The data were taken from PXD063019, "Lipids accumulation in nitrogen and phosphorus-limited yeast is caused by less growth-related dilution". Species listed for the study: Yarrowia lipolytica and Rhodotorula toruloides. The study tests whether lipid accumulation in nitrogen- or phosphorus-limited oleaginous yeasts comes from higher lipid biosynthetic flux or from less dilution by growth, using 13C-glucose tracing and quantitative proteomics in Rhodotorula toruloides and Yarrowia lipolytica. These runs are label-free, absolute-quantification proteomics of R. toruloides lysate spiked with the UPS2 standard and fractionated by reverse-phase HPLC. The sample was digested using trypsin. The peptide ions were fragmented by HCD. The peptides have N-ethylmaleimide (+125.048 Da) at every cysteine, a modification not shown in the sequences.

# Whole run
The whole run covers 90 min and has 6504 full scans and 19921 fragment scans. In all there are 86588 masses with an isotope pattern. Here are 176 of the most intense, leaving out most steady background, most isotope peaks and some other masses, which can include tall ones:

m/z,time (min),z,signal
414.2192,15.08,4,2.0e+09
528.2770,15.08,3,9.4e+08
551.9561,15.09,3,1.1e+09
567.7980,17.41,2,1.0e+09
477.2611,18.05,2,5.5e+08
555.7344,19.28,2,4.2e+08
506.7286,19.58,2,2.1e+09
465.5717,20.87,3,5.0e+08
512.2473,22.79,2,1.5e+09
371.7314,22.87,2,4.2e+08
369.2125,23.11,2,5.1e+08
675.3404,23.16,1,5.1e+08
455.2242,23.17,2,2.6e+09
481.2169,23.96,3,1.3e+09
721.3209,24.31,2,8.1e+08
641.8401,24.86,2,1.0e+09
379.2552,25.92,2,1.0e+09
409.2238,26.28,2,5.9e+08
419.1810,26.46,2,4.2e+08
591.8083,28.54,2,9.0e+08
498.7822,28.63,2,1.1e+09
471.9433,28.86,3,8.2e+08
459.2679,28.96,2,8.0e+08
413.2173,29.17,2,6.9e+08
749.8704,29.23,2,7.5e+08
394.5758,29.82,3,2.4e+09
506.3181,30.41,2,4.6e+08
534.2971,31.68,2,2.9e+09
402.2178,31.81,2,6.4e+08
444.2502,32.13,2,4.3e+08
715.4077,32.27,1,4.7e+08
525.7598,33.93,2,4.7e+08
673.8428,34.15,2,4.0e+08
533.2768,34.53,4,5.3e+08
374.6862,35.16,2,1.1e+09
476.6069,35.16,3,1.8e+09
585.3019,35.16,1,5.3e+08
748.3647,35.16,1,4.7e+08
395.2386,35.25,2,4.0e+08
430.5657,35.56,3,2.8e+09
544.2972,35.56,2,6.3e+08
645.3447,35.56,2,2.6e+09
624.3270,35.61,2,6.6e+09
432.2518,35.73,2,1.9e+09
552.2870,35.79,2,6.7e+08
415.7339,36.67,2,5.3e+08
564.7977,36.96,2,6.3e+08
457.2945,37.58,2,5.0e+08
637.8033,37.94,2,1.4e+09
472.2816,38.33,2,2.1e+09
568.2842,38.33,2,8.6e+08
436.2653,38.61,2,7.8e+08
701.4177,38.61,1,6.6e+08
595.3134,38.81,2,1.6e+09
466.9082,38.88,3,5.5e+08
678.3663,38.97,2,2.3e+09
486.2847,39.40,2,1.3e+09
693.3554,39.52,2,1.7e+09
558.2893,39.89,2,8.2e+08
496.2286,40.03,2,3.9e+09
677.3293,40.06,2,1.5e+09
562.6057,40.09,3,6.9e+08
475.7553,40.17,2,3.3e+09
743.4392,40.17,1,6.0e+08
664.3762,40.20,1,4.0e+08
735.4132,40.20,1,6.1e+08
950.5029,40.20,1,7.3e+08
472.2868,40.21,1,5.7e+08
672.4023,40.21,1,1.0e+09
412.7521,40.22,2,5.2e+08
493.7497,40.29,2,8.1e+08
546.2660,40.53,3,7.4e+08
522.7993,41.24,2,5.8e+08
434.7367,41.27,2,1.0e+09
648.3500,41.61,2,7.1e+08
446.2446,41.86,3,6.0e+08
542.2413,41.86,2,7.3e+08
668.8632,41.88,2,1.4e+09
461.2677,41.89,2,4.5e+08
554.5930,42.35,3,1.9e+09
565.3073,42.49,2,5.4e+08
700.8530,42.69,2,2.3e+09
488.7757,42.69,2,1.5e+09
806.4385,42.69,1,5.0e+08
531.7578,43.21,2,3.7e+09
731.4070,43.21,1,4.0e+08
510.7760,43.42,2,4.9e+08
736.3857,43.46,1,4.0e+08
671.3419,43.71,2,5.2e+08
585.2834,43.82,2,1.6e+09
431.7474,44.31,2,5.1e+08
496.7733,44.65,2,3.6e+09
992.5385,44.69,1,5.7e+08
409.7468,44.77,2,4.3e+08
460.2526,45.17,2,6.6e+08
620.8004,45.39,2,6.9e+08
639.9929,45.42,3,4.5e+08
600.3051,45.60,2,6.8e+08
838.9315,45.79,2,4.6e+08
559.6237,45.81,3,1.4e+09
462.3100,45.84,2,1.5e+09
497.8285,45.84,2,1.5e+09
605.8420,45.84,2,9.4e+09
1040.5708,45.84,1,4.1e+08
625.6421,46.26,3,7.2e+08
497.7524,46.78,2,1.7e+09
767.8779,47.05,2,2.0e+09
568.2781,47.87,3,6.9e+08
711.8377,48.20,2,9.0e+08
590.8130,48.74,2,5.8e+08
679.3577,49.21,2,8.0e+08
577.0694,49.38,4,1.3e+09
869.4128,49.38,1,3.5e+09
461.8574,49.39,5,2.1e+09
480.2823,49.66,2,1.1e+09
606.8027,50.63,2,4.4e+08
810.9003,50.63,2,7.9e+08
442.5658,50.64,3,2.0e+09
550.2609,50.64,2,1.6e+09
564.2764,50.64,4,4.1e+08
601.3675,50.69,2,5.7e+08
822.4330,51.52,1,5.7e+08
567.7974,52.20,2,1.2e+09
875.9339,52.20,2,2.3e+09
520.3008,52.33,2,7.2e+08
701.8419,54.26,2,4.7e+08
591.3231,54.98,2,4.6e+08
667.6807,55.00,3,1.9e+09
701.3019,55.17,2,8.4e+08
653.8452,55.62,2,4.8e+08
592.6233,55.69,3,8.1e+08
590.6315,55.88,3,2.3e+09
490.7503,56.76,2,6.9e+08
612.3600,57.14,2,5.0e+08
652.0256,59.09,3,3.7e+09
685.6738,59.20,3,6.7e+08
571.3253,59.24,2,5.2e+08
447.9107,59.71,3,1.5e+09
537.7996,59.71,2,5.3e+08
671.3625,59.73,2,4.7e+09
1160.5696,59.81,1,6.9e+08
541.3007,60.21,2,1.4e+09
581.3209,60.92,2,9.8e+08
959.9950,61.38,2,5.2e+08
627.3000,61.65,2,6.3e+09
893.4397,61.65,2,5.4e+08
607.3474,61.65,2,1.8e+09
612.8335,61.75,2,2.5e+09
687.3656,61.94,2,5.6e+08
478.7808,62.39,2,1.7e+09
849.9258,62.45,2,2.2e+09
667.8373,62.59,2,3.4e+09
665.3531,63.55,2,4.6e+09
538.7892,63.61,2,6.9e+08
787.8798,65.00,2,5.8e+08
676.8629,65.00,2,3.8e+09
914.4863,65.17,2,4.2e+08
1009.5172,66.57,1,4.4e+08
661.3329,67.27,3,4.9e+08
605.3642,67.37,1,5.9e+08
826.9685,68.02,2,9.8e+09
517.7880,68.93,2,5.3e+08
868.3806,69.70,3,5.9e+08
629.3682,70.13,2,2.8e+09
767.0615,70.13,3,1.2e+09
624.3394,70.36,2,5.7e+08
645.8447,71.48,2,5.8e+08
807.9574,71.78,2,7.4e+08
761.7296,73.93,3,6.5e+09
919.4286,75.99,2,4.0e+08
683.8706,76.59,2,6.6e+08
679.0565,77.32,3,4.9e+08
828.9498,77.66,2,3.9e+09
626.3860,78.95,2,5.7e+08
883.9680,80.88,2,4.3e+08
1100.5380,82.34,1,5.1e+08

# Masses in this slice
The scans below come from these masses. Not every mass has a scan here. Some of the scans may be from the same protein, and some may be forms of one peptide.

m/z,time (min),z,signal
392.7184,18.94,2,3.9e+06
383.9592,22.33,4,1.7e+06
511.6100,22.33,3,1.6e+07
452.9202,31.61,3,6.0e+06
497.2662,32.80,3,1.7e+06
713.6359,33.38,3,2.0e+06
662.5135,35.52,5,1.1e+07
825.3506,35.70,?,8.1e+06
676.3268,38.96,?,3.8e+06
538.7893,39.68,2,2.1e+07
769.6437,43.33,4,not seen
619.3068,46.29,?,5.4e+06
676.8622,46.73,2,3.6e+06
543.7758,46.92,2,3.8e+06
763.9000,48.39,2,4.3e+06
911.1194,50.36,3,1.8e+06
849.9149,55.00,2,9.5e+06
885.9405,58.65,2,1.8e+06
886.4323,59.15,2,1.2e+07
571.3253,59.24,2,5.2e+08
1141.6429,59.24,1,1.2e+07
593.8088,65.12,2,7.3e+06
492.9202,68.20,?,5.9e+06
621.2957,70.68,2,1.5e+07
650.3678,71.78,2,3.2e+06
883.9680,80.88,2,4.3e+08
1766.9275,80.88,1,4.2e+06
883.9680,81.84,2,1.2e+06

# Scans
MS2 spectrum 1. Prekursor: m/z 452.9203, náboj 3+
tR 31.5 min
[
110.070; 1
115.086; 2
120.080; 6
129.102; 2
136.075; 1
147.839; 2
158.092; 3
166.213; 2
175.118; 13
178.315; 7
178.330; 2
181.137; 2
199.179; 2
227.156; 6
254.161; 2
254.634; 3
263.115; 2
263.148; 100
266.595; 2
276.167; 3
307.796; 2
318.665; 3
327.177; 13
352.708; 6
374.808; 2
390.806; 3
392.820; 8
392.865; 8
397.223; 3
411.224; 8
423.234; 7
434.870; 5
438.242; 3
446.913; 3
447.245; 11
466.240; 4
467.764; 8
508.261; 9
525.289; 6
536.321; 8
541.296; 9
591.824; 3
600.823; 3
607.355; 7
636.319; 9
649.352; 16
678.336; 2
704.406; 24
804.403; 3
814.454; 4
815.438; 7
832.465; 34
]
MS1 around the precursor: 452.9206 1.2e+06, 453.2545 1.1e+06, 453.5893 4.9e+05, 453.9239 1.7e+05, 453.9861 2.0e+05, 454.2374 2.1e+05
Top candidate: RRPDQPALFTR, 0.99
From: BY PROTMAP: gi|342320560|gb|EGU12500.1| Proteophosphoglycan ppg4 [Rhodotorula glutinis ATCC 204091] (FGENESH: predicted gene_7.58, A0A0K3CGV6)
Fragment matches: 120.080 [Imm-F], 158.092 [y1-NH3], 175.118 [y1], 254.161 [internal RP], 254.634 [b4-NH3++], 263.148 [b4++], 276.167 [y2], 318.665 [b5-NH3++], 327.177 [b5++], 352.708 [y6++], 411.224 [b7++], 423.234 [y3], 446.913 [parent-H2O+++], 447.245 [parent-NH3+++], 467.764 [b8++], 508.261 [b4-NH3], 525.289 [b4], 536.321 [y4], 541.296 [b9++], 591.824 [b10++], 600.823 [y10++], 607.355 [y5], 636.319 [b5-NH3], 704.406 [y6], 804.403 [b7-NH3], 814.454 [y7-H2O], 815.438 [y7-NH3], 832.465 [y7]

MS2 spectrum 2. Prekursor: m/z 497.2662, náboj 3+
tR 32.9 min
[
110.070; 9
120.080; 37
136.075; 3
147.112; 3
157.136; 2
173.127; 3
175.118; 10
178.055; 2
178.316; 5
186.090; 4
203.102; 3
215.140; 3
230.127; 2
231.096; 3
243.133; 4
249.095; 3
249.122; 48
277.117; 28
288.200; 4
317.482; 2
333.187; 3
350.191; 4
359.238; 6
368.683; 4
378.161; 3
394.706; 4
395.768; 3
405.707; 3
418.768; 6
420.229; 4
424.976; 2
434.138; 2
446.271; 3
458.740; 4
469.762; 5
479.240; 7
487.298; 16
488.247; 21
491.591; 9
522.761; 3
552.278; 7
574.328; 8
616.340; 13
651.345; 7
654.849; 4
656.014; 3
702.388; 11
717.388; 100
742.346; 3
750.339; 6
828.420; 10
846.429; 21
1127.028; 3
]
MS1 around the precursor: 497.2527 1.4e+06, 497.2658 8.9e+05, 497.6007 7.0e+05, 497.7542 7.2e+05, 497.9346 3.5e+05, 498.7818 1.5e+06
Top candidate: none found

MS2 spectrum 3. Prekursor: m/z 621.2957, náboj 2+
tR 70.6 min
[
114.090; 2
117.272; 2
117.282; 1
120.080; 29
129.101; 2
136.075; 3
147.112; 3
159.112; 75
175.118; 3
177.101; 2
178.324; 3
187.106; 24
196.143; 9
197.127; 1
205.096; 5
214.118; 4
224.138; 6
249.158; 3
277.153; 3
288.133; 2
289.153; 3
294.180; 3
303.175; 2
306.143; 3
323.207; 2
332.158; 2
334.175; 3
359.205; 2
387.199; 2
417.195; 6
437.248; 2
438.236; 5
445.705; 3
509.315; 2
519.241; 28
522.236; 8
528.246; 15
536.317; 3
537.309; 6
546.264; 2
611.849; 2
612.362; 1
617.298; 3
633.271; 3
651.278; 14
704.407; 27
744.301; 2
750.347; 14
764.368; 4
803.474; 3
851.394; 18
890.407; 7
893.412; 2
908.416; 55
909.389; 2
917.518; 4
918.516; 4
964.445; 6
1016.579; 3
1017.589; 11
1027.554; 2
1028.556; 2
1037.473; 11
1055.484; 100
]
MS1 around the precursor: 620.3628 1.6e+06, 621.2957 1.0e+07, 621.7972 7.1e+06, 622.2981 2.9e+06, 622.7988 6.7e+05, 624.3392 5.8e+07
Top candidate: SVFGTVECFK, 0.99
From: glutamate--tRNA ligase (FGENESH: predicted gene_13.274, A0A0K3CNL8)
Fragment matches: 120.080 [Imm-F], 129.101 [y1-H2O], 147.112 [y1], 159.112 [a2], 177.101 [internal FG-CO], 187.106 [b2], 205.096 [internal FG], 277.153 [y2-NH3], 288.133 [internal FGT-H2O], 294.180 [y2], 306.143 [internal FGT], 334.175 [b3], 417.195 [y6-H2O++], 445.705 [y7-H2O++], 519.241 [y8-H2O++], 522.236 [y3], 528.246 [y8++], 633.271 [y4-H2O], 651.278 [y4], 750.347 [y5], 851.394 [y6], 890.407 [y7-H2O], 908.416 [y7], 1037.473 [y8-H2O], 1055.484 [y8]

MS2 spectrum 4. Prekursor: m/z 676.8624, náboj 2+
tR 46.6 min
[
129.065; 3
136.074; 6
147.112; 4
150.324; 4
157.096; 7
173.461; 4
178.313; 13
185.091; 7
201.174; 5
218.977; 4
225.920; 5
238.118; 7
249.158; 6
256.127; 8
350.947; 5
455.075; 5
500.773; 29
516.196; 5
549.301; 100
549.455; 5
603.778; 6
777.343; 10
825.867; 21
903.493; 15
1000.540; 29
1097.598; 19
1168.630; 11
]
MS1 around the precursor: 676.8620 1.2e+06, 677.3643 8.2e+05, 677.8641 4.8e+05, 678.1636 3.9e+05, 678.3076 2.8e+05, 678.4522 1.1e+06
Top candidate: SPAPPPTTPGGVFK, 0.90
From: BY PROTMAP: gi|472582361|gb|EMS20053.1| CCCH zinc finger DNA binding protein [Rhodosporidium toruloides NP11] gi|647400265|emb|CDR45576.1| RHTO0S11e02146g1_1 [Rhodosporidium toruloides] (FGENESH: predicted gene_3.77, A0A0K3CB51)
Fragment matches: 147.112 [y1], 157.096 [a2], 185.091 [b2], 238.118 [b3-H2O], 256.127 [b3], 500.773 [y10++], 549.301 [y11++], 903.493 [y9], 1000.540 [y10], 1097.598 [y11], 1168.630 [y12]

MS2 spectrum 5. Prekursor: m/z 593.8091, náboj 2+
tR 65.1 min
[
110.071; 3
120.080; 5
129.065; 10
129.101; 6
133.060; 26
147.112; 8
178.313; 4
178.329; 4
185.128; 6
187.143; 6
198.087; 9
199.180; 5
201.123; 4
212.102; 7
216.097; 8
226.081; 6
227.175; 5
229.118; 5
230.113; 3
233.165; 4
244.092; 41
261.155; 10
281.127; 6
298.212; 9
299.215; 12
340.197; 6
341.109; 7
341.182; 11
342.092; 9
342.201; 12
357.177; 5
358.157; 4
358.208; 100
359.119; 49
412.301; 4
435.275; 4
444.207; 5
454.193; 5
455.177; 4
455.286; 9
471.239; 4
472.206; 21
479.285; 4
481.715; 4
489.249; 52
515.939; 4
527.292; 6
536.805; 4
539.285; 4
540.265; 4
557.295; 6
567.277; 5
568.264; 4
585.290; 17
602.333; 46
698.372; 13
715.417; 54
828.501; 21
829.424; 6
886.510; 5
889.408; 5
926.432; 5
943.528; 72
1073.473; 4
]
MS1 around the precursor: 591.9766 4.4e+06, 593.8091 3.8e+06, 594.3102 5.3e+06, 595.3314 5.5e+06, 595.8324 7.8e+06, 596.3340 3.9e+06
Top candidate: N(+0.98)QDLLLMPNK, 0.65; else NQ(+0.98)DLLLMPNK, 0.30
The peaks do not settle the modification site.
From: Eukaryotic peptide chain release factor GTP-binding subunit (AAT19DRAFT_9598, A0A2T0A2M1)
Fragment matches under the best match: 129.101 [y1-H2O], 147.112 [y1], 199.180 [internal LL-CO], 201.123 [internal DL-CO], 212.102 [internal PN], 216.097 [a2], 226.081 [b2-H2O], 227.175 [internal LL], 229.118 [internal DL], 244.092 [b2], 261.155 [y2], 340.197 [y3-H2O], 341.109 [b3-H2O], 341.182 [y3-NH3], 342.092 [b3-NH3], 342.201 [internal DLL], 357.177 [internal QDL], 358.208 [y3], 359.119 [b3], 444.207 [a4], 454.193 [b4-H2O], 455.177 [b4-NH3], 455.286 [internal DLLL], 471.239 [y4-H2O], 472.206 [b4], 489.249 [y4], 527.292 [y9-H2O++], 557.295 [a5], 567.277 [b5-H2O], 568.264 [b5-NH3], 585.290 [b5], 602.333 [y5], 698.372 [b6], 715.417 [y6], 828.501 [y7], 943.528 [y8]

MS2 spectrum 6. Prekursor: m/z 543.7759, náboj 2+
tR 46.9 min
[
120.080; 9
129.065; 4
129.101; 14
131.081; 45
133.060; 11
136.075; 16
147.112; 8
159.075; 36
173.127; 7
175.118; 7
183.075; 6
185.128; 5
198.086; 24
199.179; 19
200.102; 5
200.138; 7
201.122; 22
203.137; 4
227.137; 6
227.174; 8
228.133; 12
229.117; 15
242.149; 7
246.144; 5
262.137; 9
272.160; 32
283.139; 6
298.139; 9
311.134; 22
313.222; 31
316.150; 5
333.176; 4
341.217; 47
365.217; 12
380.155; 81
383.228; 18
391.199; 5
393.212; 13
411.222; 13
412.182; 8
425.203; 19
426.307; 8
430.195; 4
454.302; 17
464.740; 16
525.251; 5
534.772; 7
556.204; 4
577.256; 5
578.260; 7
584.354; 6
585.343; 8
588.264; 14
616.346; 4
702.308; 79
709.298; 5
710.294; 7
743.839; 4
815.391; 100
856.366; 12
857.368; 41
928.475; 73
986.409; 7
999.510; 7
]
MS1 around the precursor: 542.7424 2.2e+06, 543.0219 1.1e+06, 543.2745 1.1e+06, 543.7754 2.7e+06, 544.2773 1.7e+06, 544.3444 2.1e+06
Top candidate: SALLNYYDK, 0.99
From: Eukaryotic peptide chain release factor GTP-binding subunit (AAT19DRAFT_9598, A0A2T0A2M1)
Fragment matches: 129.101 [y1-H2O], 131.081 [a2], 136.075 [Imm-Y], 147.112 [y1], 159.075 [b2], 185.128 [internal AL], 199.179 [internal LL-CO], 200.138 [internal LN-CO], 227.174 [internal LL], 228.133 [internal LN], 262.137 [y2], 272.160 [b3], 341.217 [internal LLN], 391.199 [internal LNY], 425.203 [y3], 464.740 [y7++], 534.772 [parent-H2O++], 556.204 [internal NYYD], 588.264 [y4], 702.308 [y5], 815.391 [y6], 928.475 [y7], 999.510 [y8]

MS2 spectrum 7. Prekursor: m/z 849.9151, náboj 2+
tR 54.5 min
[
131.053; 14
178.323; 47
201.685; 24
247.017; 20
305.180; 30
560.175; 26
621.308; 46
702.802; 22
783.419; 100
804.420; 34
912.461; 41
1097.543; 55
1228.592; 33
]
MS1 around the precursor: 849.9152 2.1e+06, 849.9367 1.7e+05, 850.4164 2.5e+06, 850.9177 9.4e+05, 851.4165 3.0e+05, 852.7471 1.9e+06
Top candidate: LQTQMGQEPPEWVR, 0.90
From: Vacuolar transporter chaperone complex subunit 4 (FGENESH: predicted gene_3.231, A0A0K3C875)
Fragment matches: 783.419 [y6], 912.461 [y7], 1097.543 [y9], 1228.592 [y10]

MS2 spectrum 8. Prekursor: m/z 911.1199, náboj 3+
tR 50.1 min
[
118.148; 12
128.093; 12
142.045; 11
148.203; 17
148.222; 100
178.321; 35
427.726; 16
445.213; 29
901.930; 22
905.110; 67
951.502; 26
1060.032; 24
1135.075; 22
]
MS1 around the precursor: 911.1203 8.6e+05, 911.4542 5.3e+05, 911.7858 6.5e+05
Top candidate: QPAASSAPFVRPSSDPNAPPPSKPPTM, 0.60
From: Eukaryotic peptide chain release factor GTP-binding subunit (AAT19DRAFT_9598, A0A2T0A2M1), if the peptide is right
Fragment matches: 427.726 [y8++], 445.213 [y4], 905.110 [parent-H2O+++], 951.502 [y9], 1060.032 [y20++], 1135.075 [b23-H2O++]

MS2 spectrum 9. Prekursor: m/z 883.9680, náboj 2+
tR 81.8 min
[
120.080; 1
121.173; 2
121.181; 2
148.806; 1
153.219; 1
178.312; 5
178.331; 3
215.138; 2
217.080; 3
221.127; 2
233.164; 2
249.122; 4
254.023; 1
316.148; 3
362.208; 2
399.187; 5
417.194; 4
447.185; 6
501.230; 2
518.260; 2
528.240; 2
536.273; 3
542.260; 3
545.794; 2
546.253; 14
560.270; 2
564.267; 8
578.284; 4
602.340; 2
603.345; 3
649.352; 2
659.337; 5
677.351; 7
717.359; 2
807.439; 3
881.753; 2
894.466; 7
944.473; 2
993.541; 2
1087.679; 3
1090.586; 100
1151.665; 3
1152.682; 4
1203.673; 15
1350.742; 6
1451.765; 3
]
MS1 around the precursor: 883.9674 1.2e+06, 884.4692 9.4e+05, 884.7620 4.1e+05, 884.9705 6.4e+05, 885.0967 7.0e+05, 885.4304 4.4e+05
Top candidate: TDVTFIPVSGFTGANIK, 0.99
From: Eukaryotic peptide chain release factor GTP-binding subunit (AAT19DRAFT_9598, A0A2T0A2M1)
Fragment matches: 120.080 [Imm-F], 217.080 [b2], 221.127 [internal TF-CO], 249.122 [internal TF], 316.148 [b3], 362.208 [internal TFI], 399.187 [b4-H2O], 417.194 [b4], 536.273 [a5], 545.794 [y11++], 546.253 [b5-H2O], 564.267 [b5], 602.340 [y12++], 603.345 [y6], 649.352 [a6], 659.337 [b6-H2O], 677.351 [b6], 807.439 [y8], 894.466 [y9], 993.541 [y10], 1090.586 [y11], 1203.673 [y12], 1350.742 [y13], 1451.765 [y14]

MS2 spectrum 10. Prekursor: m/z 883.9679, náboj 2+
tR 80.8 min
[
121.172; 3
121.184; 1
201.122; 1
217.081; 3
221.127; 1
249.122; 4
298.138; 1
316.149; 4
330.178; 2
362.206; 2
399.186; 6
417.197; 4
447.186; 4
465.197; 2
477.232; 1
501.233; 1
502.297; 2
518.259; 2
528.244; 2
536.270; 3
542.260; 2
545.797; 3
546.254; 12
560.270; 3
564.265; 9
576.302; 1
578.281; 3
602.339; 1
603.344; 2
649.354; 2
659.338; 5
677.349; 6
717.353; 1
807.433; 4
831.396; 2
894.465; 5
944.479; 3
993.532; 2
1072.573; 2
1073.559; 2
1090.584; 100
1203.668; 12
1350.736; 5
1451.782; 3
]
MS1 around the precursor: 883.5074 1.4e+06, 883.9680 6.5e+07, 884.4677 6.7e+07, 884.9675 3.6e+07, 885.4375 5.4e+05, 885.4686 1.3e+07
Same precursor as scan 9. Shared peaks include that scan's y9, y10, y11, y11++, y12, y12++, y13 and y14.
Top candidate: TDVTFIPVSGFTGANIK, 0.99
From: Eukaryotic peptide chain release factor GTP-binding subunit (AAT19DRAFT_9598, A0A2T0A2M1)
Fragment matches: 201.122 [internal VT], 217.081 [b2], 221.127 [internal TF-CO], 249.122 [internal TF], 298.138 [b3-H2O], 316.149 [b3], 362.206 [internal TFI], 399.186 [b4-H2O], 417.197 [b4], 502.297 [y5], 536.270 [a5], 545.797 [y11++], 546.254 [b5-H2O], 564.265 [b5], 602.339 [y12++], 603.344 [y6], 649.354 [a6], 659.338 [b6-H2O], 677.349 [b6], 807.433 [y8], 894.465 [y9], 993.532 [y10], 1072.573 [y11-H2O], 1073.559 [y11-NH3], 1090.584 [y11], 1203.668 [y12], 1350.736 [y13], 1451.782 [y14]

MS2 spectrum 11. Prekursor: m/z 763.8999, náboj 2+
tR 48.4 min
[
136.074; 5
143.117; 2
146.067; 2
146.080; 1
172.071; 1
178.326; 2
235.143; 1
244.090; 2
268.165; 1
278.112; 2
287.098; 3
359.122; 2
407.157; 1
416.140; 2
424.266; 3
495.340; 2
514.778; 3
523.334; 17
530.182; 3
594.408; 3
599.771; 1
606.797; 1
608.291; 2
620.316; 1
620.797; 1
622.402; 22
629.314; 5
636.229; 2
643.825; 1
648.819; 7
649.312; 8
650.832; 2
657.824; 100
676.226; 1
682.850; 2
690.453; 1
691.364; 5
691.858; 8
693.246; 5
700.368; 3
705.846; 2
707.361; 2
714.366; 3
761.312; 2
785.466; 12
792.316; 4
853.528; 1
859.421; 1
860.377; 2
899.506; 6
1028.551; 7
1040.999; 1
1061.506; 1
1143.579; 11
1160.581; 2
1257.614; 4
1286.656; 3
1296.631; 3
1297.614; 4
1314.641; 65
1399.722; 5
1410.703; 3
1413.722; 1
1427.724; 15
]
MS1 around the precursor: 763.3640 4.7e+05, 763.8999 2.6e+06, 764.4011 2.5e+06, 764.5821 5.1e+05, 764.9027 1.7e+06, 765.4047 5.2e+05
Top candidate: unidentified

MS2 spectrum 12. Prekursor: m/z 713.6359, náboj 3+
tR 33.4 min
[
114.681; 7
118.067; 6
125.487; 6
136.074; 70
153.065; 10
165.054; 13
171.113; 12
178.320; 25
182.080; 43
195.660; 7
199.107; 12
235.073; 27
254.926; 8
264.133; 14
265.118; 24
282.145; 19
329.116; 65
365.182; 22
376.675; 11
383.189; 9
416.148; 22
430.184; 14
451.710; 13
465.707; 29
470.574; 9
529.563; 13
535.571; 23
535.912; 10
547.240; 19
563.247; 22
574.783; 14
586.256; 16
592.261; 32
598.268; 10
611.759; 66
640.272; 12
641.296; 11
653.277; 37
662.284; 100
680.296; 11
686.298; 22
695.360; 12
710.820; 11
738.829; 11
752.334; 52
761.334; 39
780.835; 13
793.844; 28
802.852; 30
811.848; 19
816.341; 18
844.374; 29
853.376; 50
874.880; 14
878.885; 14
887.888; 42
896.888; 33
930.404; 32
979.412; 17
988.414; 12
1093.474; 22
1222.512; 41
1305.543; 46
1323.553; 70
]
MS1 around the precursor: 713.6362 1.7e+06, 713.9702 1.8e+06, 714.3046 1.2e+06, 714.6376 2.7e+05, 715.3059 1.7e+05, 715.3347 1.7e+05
Top candidate: VDSPHGHEAYETPTTTSM(+15.99)Y, 0.99
From: glutamate--tRNA ligase (FGENESH: predicted gene_13.274, A0A0K3CNL8)
Fragment matches: 136.074 [Imm-Y], 171.113 [internal TP-CO], 182.080 [y1], 199.107 [internal TP], 235.073 [internal SM(+15.99)], 265.118 [y2-CH4SO], 329.116 [y2], 416.148 [y3], 430.184 [b8++], 465.707 [b9++], 547.240 [b10++], 611.759 [b11++], 653.277 [b12-H2O++], 662.284 [b12++], 752.334 [b14-H2O++], 761.334 [b14++], 802.852 [b15-H2O++], 811.848 [b15++], 816.341 [y7], 853.376 [b16-H2O++], 896.888 [b17-H2O++], 930.404 [b9], 979.412 [b18++], 1093.474 [b10], 1222.512 [b11], 1305.543 [b12-H2O], 1323.553 [b12]

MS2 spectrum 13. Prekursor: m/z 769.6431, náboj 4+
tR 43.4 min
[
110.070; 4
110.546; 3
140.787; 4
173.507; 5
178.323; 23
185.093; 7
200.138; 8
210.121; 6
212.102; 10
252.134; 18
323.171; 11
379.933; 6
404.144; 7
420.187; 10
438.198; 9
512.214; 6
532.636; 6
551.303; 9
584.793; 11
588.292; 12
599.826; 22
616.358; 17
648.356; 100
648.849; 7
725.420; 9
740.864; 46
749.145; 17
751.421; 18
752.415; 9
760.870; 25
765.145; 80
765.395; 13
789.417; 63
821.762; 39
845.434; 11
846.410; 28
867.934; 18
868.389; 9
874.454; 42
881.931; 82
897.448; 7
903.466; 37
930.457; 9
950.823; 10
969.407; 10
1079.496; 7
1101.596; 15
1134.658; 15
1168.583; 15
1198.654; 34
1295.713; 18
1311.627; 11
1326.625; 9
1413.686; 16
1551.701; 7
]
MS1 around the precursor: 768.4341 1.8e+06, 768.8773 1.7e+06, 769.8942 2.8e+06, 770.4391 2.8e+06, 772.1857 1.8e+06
Top candidate: QPAASSAPFVRPSSDPNAPPPSKPPTM(+15.99)SLK, 0.90
From: Eukaryotic peptide chain release factor GTP-binding subunit (AAT19DRAFT_9598, A0A2T0A2M1)
Fragment matches: 185.093 [internal PS], 212.102 [internal PN], 438.198 [b5-NH3], 551.303 [y10++], 599.826 [y11++], 616.358 [y12-CH4SO++], 648.356 [y12++], 648.849 [b13++], 725.420 [y7-CH4SO], 740.864 [b15-H2O++], 765.145 [parent-H2O++++], 765.395 [parent-NH3++++], 789.417 [y7], 821.762 [y23+++], 845.434 [y24+++], 846.410 [b17-H2O++], 874.454 [y25+++], 881.931 [b18-H2O++], 903.466 [y26+++], 930.457 [b19-H2O++], 950.823 [y28+++], 1101.596 [y10], 1134.658 [y11-CH4SO], 1198.654 [y11], 1295.713 [y12]

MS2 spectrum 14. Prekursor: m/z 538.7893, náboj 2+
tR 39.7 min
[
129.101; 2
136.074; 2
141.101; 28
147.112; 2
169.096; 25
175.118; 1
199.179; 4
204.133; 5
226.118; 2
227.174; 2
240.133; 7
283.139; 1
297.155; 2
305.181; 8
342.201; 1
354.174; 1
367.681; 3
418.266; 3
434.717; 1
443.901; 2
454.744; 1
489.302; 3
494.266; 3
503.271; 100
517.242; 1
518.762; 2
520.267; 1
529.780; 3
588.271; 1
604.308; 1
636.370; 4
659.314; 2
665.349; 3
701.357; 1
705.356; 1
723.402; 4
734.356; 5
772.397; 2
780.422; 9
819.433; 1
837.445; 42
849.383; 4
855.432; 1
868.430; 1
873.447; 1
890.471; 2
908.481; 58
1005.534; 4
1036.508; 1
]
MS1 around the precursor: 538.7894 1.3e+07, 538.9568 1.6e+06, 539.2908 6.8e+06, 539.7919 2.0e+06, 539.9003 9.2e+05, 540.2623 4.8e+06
Top candidate: APAGGSFALTGK, 0.99
From: Monopolin complex subunit Csm1/Pcs1 C-terminal domain-containing protein (AAT19DRAFT_15743, A0A2T0A4T9)
Fragment matches: 129.101 [y1-H2O], 141.101 [a2], 147.112 [y1], 169.096 [b2], 204.133 [y2], 226.118 [internal PAG], 240.133 [b3], 283.139 [internal PAGG], 297.155 [b4], 305.181 [y3], 354.174 [b5], 418.266 [y4], 454.744 [y10++], 489.302 [y5], 494.266 [y11-H2O++], 503.271 [y11++], 517.242 [internal PAGGSF], 529.780 [parent-H2O++], 588.271 [b7], 636.370 [y6], 659.314 [b8], 723.402 [y7], 772.397 [b9], 780.422 [y8], 819.433 [y9-H2O], 837.445 [y9], 855.432 [b10-H2O], 873.447 [b10], 890.471 [y10-H2O], 908.481 [y10], 1005.534 [y11]

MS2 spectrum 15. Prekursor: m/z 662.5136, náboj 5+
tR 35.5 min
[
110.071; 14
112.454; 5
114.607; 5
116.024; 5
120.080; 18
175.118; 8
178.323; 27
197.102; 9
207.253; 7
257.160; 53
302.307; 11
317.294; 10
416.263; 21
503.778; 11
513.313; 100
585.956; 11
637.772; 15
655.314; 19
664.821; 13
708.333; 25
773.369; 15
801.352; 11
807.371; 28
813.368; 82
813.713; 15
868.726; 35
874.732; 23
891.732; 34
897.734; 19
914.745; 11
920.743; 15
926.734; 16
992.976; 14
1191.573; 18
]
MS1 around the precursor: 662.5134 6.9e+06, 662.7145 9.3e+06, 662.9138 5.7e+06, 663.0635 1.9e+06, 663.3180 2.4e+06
Top candidate: ATSRPASSAAFGSHSPQVNMHDGSGPSSSPAVAR, 0.90
From: BY PROTMAP: gi|342320560|gb|EGU12500.1| Proteophosphoglycan ppg4 [Rhodotorula glutinis ATCC 204091] (FGENESH: predicted gene_7.58, A0A0K3CGV6)
Fragment matches: 110.071 [Imm-H], 120.080 [Imm-F], 175.118 [y1], 257.160 [y5++], 416.263 [y4], 513.313 [y5], 664.821 [b14++], 708.333 [b15++], 813.368 [b25+++], 874.732 [b27+++], 992.976 [b20++], 1191.573 [b13]

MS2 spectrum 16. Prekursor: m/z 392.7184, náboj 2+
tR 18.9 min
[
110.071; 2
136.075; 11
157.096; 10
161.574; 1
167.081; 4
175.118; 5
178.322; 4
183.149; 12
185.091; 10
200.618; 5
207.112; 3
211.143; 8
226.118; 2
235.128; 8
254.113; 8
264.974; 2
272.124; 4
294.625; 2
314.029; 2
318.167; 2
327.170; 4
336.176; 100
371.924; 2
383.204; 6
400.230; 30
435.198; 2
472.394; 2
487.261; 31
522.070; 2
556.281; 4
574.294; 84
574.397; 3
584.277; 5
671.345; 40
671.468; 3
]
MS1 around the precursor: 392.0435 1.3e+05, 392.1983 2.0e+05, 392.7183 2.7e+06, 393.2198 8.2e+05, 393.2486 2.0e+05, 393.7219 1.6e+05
Top candidate: LPSSPGAR, 0.90
From: BY PROTMAP: gi|342320560|gb|EGU12500.1| Proteophosphoglycan ppg4 [Rhodotorula glutinis ATCC 204091] (FGENESH: predicted gene_7.58, A0A0K3CGV6)
Fragment matches: 157.096 [internal PS-CO], 167.081 [internal PS-H2O], 175.118 [y1], 183.149 [a2], 185.091 [internal PS], 200.618 [y4++], 211.143 [b2], 226.118 [internal PGA], 235.128 [y5-H2O++], 254.113 [internal PSS-H2O], 272.124 [internal PSS], 327.170 [y7-H2O++], 336.176 [y7++], 383.204 [y4-NH3], 400.230 [y4], 487.261 [y5], 556.281 [y6-H2O], 574.294 [y6], 671.345 [y7]

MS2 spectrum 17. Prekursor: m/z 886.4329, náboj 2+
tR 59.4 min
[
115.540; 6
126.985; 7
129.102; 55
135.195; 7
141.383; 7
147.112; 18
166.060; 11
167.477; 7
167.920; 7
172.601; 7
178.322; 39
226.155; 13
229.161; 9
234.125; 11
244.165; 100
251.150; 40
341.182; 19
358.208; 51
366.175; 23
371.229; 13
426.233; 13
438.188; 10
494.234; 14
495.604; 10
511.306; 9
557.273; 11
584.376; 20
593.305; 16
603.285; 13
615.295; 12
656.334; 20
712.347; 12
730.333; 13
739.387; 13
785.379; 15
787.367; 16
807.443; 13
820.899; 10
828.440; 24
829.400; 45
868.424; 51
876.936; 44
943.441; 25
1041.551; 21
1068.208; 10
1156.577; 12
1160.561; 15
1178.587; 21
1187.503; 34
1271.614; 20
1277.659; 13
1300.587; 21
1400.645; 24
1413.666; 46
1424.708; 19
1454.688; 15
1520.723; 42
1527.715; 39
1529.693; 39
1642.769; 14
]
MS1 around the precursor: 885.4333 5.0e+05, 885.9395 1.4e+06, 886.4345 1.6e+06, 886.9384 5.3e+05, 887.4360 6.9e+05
Top candidate: KLEEDDNVEDLINPK at M+1, 0.90
From: glutamate--tRNA ligase (FGENESH: predicted gene_13.274, A0A0K3CNL8)
Fragment matches: 129.102 [y1-H2O], 147.112 [y1], 226.155 [y2-H2O], 244.165 [y2], 341.182 [y3-NH3], 358.208 [y3], 371.229 [b3], 584.376 [y5], 615.295 [b5], 730.333 [b6], 828.440 [y7], 876.936 [parent-H2O++], 943.441 [b8], 1041.551 [y9], 1156.577 [y10], 1187.503 [b10], 1271.614 [y11], 1300.587 [b11], 1400.645 [y12], 1413.666 [b12], 1527.715 [b13], 1529.693 [y13], 1642.769 [y14]

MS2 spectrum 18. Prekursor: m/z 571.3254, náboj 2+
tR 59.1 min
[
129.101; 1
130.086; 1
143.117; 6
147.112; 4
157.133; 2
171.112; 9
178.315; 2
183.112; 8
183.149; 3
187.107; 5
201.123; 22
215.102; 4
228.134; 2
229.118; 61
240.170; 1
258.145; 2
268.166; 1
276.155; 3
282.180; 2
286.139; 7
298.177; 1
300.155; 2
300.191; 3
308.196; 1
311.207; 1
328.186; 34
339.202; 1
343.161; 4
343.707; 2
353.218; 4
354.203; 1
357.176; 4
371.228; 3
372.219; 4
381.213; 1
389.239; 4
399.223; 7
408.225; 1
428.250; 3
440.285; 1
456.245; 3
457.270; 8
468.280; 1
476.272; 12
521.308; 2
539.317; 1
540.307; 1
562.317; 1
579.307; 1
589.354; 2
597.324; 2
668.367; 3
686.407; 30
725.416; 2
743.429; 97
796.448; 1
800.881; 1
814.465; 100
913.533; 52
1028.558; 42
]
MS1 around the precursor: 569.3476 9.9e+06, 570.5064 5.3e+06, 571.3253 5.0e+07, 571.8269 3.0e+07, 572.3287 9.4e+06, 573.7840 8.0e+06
Top candidate: IDVAGPISLEK, 0.99
From: Eukaryotic peptide chain release factor GTP-binding subunit (AAT19DRAFT_9598, A0A2T0A2M1)
Fragment matches: 129.101 [y1-H2O], 130.086 [y1-NH3], 143.117 [internal VA-CO], 147.112 [y1], 171.112 [internal VA], 187.107 [internal DV-CO], 201.123 [a2], 215.102 [internal DV], 228.134 [internal VAG], 229.118 [b2], 258.145 [y2-H2O], 268.166 [internal GPI], 276.155 [y2], 286.139 [internal DVA], 298.177 [internal PIS], 300.191 [a3], 328.186 [b3], 339.202 [internal AGPI], 343.161 [internal DVAG], 343.707 [y6++], 371.228 [y3-H2O], 372.219 [y7++], 381.213 [b4-H2O], 389.239 [y3], 399.223 [b4], 428.250 [a5], 456.245 [b5], 457.270 [y9++], 476.272 [y4], 562.317 [parent-H2O++], 589.354 [y5], 686.407 [y6], 725.416 [y7-H2O], 743.429 [y7], 796.448 [y8-H2O], 814.465 [y8], 913.533 [y9], 1028.558 [y10]

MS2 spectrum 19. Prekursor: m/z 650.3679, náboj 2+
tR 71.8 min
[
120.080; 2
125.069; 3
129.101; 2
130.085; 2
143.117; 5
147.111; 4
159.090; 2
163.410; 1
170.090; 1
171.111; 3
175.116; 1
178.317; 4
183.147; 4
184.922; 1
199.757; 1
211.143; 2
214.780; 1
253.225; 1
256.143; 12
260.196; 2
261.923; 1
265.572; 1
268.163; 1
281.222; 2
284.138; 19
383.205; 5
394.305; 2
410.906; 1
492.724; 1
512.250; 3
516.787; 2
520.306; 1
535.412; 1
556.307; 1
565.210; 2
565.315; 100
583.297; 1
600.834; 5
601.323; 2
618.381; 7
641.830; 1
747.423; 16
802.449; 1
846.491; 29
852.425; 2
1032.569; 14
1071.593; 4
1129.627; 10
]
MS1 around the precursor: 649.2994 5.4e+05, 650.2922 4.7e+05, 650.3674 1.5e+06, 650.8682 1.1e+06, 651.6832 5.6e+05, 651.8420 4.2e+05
Top candidate: VAPWVEGTSLLK, 0.99
From: Eukaryotic peptide chain release factor GTP-binding subunit (AAT19DRAFT_9598, A0A2T0A2M1)
Fragment matches: 129.101 [y1-H2O], 130.085 [y1-NH3], 143.117 [a2], 147.111 [y1], 159.090 [Imm-W], 171.111 [b2], 256.143 [internal PW-CO], 260.196 [y2], 268.163 [b3], 284.138 [internal PW], 383.205 [internal PWV], 512.250 [internal PWVE], 516.787 [y9++], 556.307 [y10-H2O++], 565.315 [y10++], 600.834 [y11++], 618.381 [y6], 747.423 [y7], 846.491 [y8], 1032.569 [y9], 1129.627 [y10]

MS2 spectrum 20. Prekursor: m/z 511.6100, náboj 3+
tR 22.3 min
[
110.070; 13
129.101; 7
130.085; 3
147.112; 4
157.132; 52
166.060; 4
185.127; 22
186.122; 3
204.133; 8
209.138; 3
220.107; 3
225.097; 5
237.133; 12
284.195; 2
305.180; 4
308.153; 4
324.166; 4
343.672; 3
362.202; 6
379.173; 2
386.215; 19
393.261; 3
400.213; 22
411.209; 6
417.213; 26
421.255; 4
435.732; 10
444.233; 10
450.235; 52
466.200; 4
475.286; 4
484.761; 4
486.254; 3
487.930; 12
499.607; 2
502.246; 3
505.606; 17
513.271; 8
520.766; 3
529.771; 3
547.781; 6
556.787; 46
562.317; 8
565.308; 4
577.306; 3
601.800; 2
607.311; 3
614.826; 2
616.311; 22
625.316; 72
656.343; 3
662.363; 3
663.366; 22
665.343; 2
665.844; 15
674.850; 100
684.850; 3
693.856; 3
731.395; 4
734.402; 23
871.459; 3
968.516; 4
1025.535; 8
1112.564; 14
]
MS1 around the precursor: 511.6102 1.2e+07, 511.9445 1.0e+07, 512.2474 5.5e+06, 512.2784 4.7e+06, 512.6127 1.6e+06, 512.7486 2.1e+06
Top candidate: AIVHSGPHATSLGTGK, 0.99
From: RHTO0S06e10660g1_1 (RHTO0S_06e10660g, A0A061B585)
Fragment matches: 110.070 [Imm-H], 129.101 [y1-H2O], 130.085 [y1-NH3], 147.112 [y1], 157.132 [a2], 185.127 [b2], 186.122 [y2-H2O], 204.133 [y2], 209.138 [internal VH-CO], 225.097 [internal HS], 237.133 [internal VH], 284.195 [b3], 305.180 [y3], 324.166 [internal VHS], 362.202 [y4], 379.173 [internal HSGP], 393.261 [a4], 400.213 [b8++], 417.213 [y13+++], 421.255 [b4], 435.732 [b9++], 450.235 [y14+++], 475.286 [y5], 484.761 [y10++], 486.254 [b10++], 487.930 [y15+++], 505.606 [parent-H2O+++], 513.271 [y11++], 520.766 [b11-H2O++], 529.771 [b11++], 547.781 [y12-H2O++], 556.787 [y12++], 562.317 [y6], 565.308 [b6], 577.306 [b12-H2O++], 614.826 [b13++], 616.311 [y13-H2O++], 625.316 [y13++], 656.343 [b14-H2O++], 662.363 [b7], 663.366 [y7], 665.343 [b14++], 665.844 [y14-H2O++], 674.850 [y14++], 684.850 [b15-H2O++], 693.856 [b15++], 731.395 [y15++], 734.402 [y8], 871.459 [y9], 968.516 [y10], 1025.535 [y11], 1112.564 [y12]

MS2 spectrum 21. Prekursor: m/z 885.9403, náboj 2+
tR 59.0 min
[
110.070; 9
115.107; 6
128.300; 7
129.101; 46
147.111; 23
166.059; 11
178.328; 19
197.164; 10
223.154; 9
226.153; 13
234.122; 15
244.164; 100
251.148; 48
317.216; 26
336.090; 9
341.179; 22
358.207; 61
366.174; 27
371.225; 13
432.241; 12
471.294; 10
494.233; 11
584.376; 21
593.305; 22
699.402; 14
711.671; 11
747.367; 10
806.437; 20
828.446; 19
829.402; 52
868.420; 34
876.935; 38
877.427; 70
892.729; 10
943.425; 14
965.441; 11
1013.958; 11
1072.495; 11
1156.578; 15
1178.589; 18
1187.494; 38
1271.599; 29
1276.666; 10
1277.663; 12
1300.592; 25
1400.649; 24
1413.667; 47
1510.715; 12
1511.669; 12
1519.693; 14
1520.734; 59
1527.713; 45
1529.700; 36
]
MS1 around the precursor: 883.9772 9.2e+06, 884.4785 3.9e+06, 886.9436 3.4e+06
Top candidate: KLEEDDNVEDLINPK, 0.99
From: glutamate--tRNA ligase (FGENESH: predicted gene_13.274, A0A0K3CNL8)
Fragment matches: 129.101 [y1-H2O], 147.111 [y1], 226.153 [y2-H2O], 244.164 [y2], 341.179 [y3-NH3], 358.207 [y3], 371.225 [b3], 471.294 [y4], 584.376 [y5], 699.402 [y6], 828.446 [y7], 876.935 [parent-H2O++], 877.427 [parent-NH3++], 943.425 [b8], 1072.495 [b9], 1156.578 [y10], 1187.494 [b10], 1271.599 [y11], 1300.592 [b11], 1400.649 [y12], 1413.667 [b12], 1510.715 [b13-NH3], 1511.669 [y13-H2O], 1527.713 [b13], 1529.700 [y13]

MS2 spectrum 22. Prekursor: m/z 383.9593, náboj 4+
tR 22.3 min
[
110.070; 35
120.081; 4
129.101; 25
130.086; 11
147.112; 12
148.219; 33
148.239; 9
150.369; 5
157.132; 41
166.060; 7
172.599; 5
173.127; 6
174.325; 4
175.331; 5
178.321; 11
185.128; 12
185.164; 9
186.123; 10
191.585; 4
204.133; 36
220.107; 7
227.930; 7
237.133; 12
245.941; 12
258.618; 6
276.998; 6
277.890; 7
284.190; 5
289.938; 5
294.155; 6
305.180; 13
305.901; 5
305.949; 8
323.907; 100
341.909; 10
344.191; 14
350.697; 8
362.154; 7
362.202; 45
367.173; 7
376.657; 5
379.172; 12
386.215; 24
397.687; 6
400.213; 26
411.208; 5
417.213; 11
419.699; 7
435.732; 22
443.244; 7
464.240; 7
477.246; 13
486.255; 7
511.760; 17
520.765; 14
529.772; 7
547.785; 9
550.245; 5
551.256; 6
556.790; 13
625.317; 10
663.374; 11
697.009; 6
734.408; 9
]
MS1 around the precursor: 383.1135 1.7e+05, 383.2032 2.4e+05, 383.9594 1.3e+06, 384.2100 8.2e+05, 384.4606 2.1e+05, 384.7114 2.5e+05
Same neutral mass as scan 20, at another charge and at about the same time. Shared peaks include that scan's y2, y3, y4, y7, y8, y12++, y13++ and y13+++.
Top candidate: AIVHSGPHATSLGTGK, 0.99
From: RHTO0S06e10660g1_1 (RHTO0S_06e10660g, A0A061B585)
Fragment matches: 110.070 [Imm-H], 129.101 [y1-H2O], 130.086 [y1-NH3], 147.112 [y1], 157.132 [a2], 172.599 [y4-H2O++], 185.128 [b2], 186.123 [y2-H2O], 204.133 [y2], 237.133 [internal VH], 305.180 [y3], 344.191 [y4-H2O], 362.202 [y4], 379.172 [internal HSGP], 400.213 [b8++], 417.213 [y13+++], 435.732 [b9++], 477.246 [b10-H2O++], 486.255 [b10++], 520.765 [b11-H2O++], 529.772 [b11++], 547.785 [y12-H2O++], 556.790 [y12++], 625.317 [y13++], 663.374 [y7], 734.408 [y8]

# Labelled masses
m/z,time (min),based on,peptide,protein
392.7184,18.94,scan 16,LPSSPGAR,BY PROTMAP: gi|342320560|gb|EGU12500.1| Proteophosphoglycan ppg4 [Rhodotorula glutinis ATCC 204091] (A0A0K3CGV6)
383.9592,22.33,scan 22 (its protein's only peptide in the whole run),AIVHSGPHATSLGTGK,RHTO0S06e10660g1_1 (A0A061B585) (rests on one peptide)
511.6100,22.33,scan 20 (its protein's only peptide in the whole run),AIVHSGPHATSLGTGK,RHTO0S06e10660g1_1 (A0A061B585) (rests on one peptide)
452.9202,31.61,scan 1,RRPDQPALFTR,BY PROTMAP: gi|342320560|gb|EGU12500.1| Proteophosphoglycan ppg4 [Rhodotorula glutinis ATCC 204091] (A0A0K3CGV6)
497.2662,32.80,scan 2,not assigned,-
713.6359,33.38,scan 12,VDSPHGHEAYETPTTTSM(+15.99)Y,glutamate--tRNA ligase (A0A0K3CNL8)
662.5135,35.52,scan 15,ATSRPASSAAFGSHSPQVNMHDGSGPSSSPAVAR,BY PROTMAP: gi|342320560|gb|EGU12500.1| Proteophosphoglycan ppg4 [Rhodotorula glutinis ATCC 204091] (A0A0K3CGV6)
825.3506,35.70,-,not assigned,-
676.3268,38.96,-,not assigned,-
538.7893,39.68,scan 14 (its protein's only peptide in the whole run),APAGGSFALTGK,Monopolin complex subunit Csm1/Pcs1 C-terminal domain-containing protein (A0A2T0A4T9) (rests on one peptide)
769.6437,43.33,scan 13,QPAASSAPFVRPSSDPNAPPPSKPPTM(+15.99)SLK,Eukaryotic peptide chain release factor GTP-binding subunit (A0A2T0A2M1)
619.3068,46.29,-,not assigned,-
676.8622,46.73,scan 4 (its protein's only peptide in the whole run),SPAPPPTTPGGVFK,BY PROTMAP: gi|472582361|gb|EMS20053.1| CCCH zinc finger DNA binding protein [Rhodosporidium toruloides NP11] gi|647400265|emb|CDR45576.1| RHTO0S11e02146g1_1 [Rhodosporidium toruloides] (A0A0K3CB51) (rests on one peptide)
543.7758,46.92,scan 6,SALLNYYDK,Eukaryotic peptide chain release factor GTP-binding subunit (A0A2T0A2M1)
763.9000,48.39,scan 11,not assigned,-
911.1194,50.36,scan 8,QPAASSAPFVRPSSDPNAPPPSKPPTM (uncertain),"Eukaryotic peptide chain release factor GTP-binding subunit (A0A2T0A2M1), if the peptide is right"
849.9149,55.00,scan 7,LQTQMGQEPPEWVR,Vacuolar transporter chaperone complex subunit 4 (A0A0K3C875)
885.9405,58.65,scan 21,KLEEDDNVEDLINPK,glutamate--tRNA ligase (A0A0K3CNL8)
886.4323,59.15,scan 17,KLEEDDNVEDLINPK at M+1,glutamate--tRNA ligase (A0A0K3CNL8)
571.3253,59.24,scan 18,IDVAGPISLEK,Eukaryotic peptide chain release factor GTP-binding subunit (A0A2T0A2M1)
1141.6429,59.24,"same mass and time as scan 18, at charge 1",IDVAGPISLEK,Eukaryotic peptide chain release factor GTP-binding subunit (A0A2T0A2M1)
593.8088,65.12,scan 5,N(+0.98)QDLLLMPNK (site uncertain),Eukaryotic peptide chain release factor GTP-binding subunit (A0A2T0A2M1)
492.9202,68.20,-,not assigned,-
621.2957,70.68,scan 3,SVFGTVECFK,glutamate--tRNA ligase (A0A0K3CNL8)
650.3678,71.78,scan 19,VAPWVEGTSLLK,Eukaryotic peptide chain release factor GTP-binding subunit (A0A2T0A2M1)
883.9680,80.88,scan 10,TDVTFIPVSGFTGANIK,Eukaryotic peptide chain release factor GTP-binding subunit (A0A2T0A2M1)
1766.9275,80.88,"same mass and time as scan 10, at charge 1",TDVTFIPVSGFTGANIK,Eukaryotic peptide chain release factor GTP-binding subunit (A0A2T0A2M1)
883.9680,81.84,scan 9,TDVTFIPVSGFTGANIK,Eukaryotic peptide chain release factor GTP-binding subunit (A0A2T0A2M1)

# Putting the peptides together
- Scans 1, 15 and 16: 3 peptides of BY PROTMAP: gi|342320560|gb|EGU12500.1| Proteophosphoglycan ppg4 [Rhodotorula glutinis ATCC 204091] (FGENESH: predicted gene_7.58, A0A0K3CGV6). These scans cover residues 43-50, 242-275 and 517-527 of its 1448 residues.
- Scans 3, 12, 17 and 21: 3 peptides of glutamate--tRNA ligase (FGENESH: predicted gene_13.274, A0A0K3CNL8). These scans cover residues 59-68, 665-679 and 810-828 of its 835 residues.
- Scans 5, 6, 9, 10, 13, 18 and 19: 6 peptides of Eukaryotic peptide chain release factor GTP-binding subunit (AAT19DRAFT_9598, A0A2T0A2M1). These scans cover residues 120-149, 462-478, 485-496, 539-548, 637-645 and 668-678 of its 724 residues. Scan 8 may belong here too.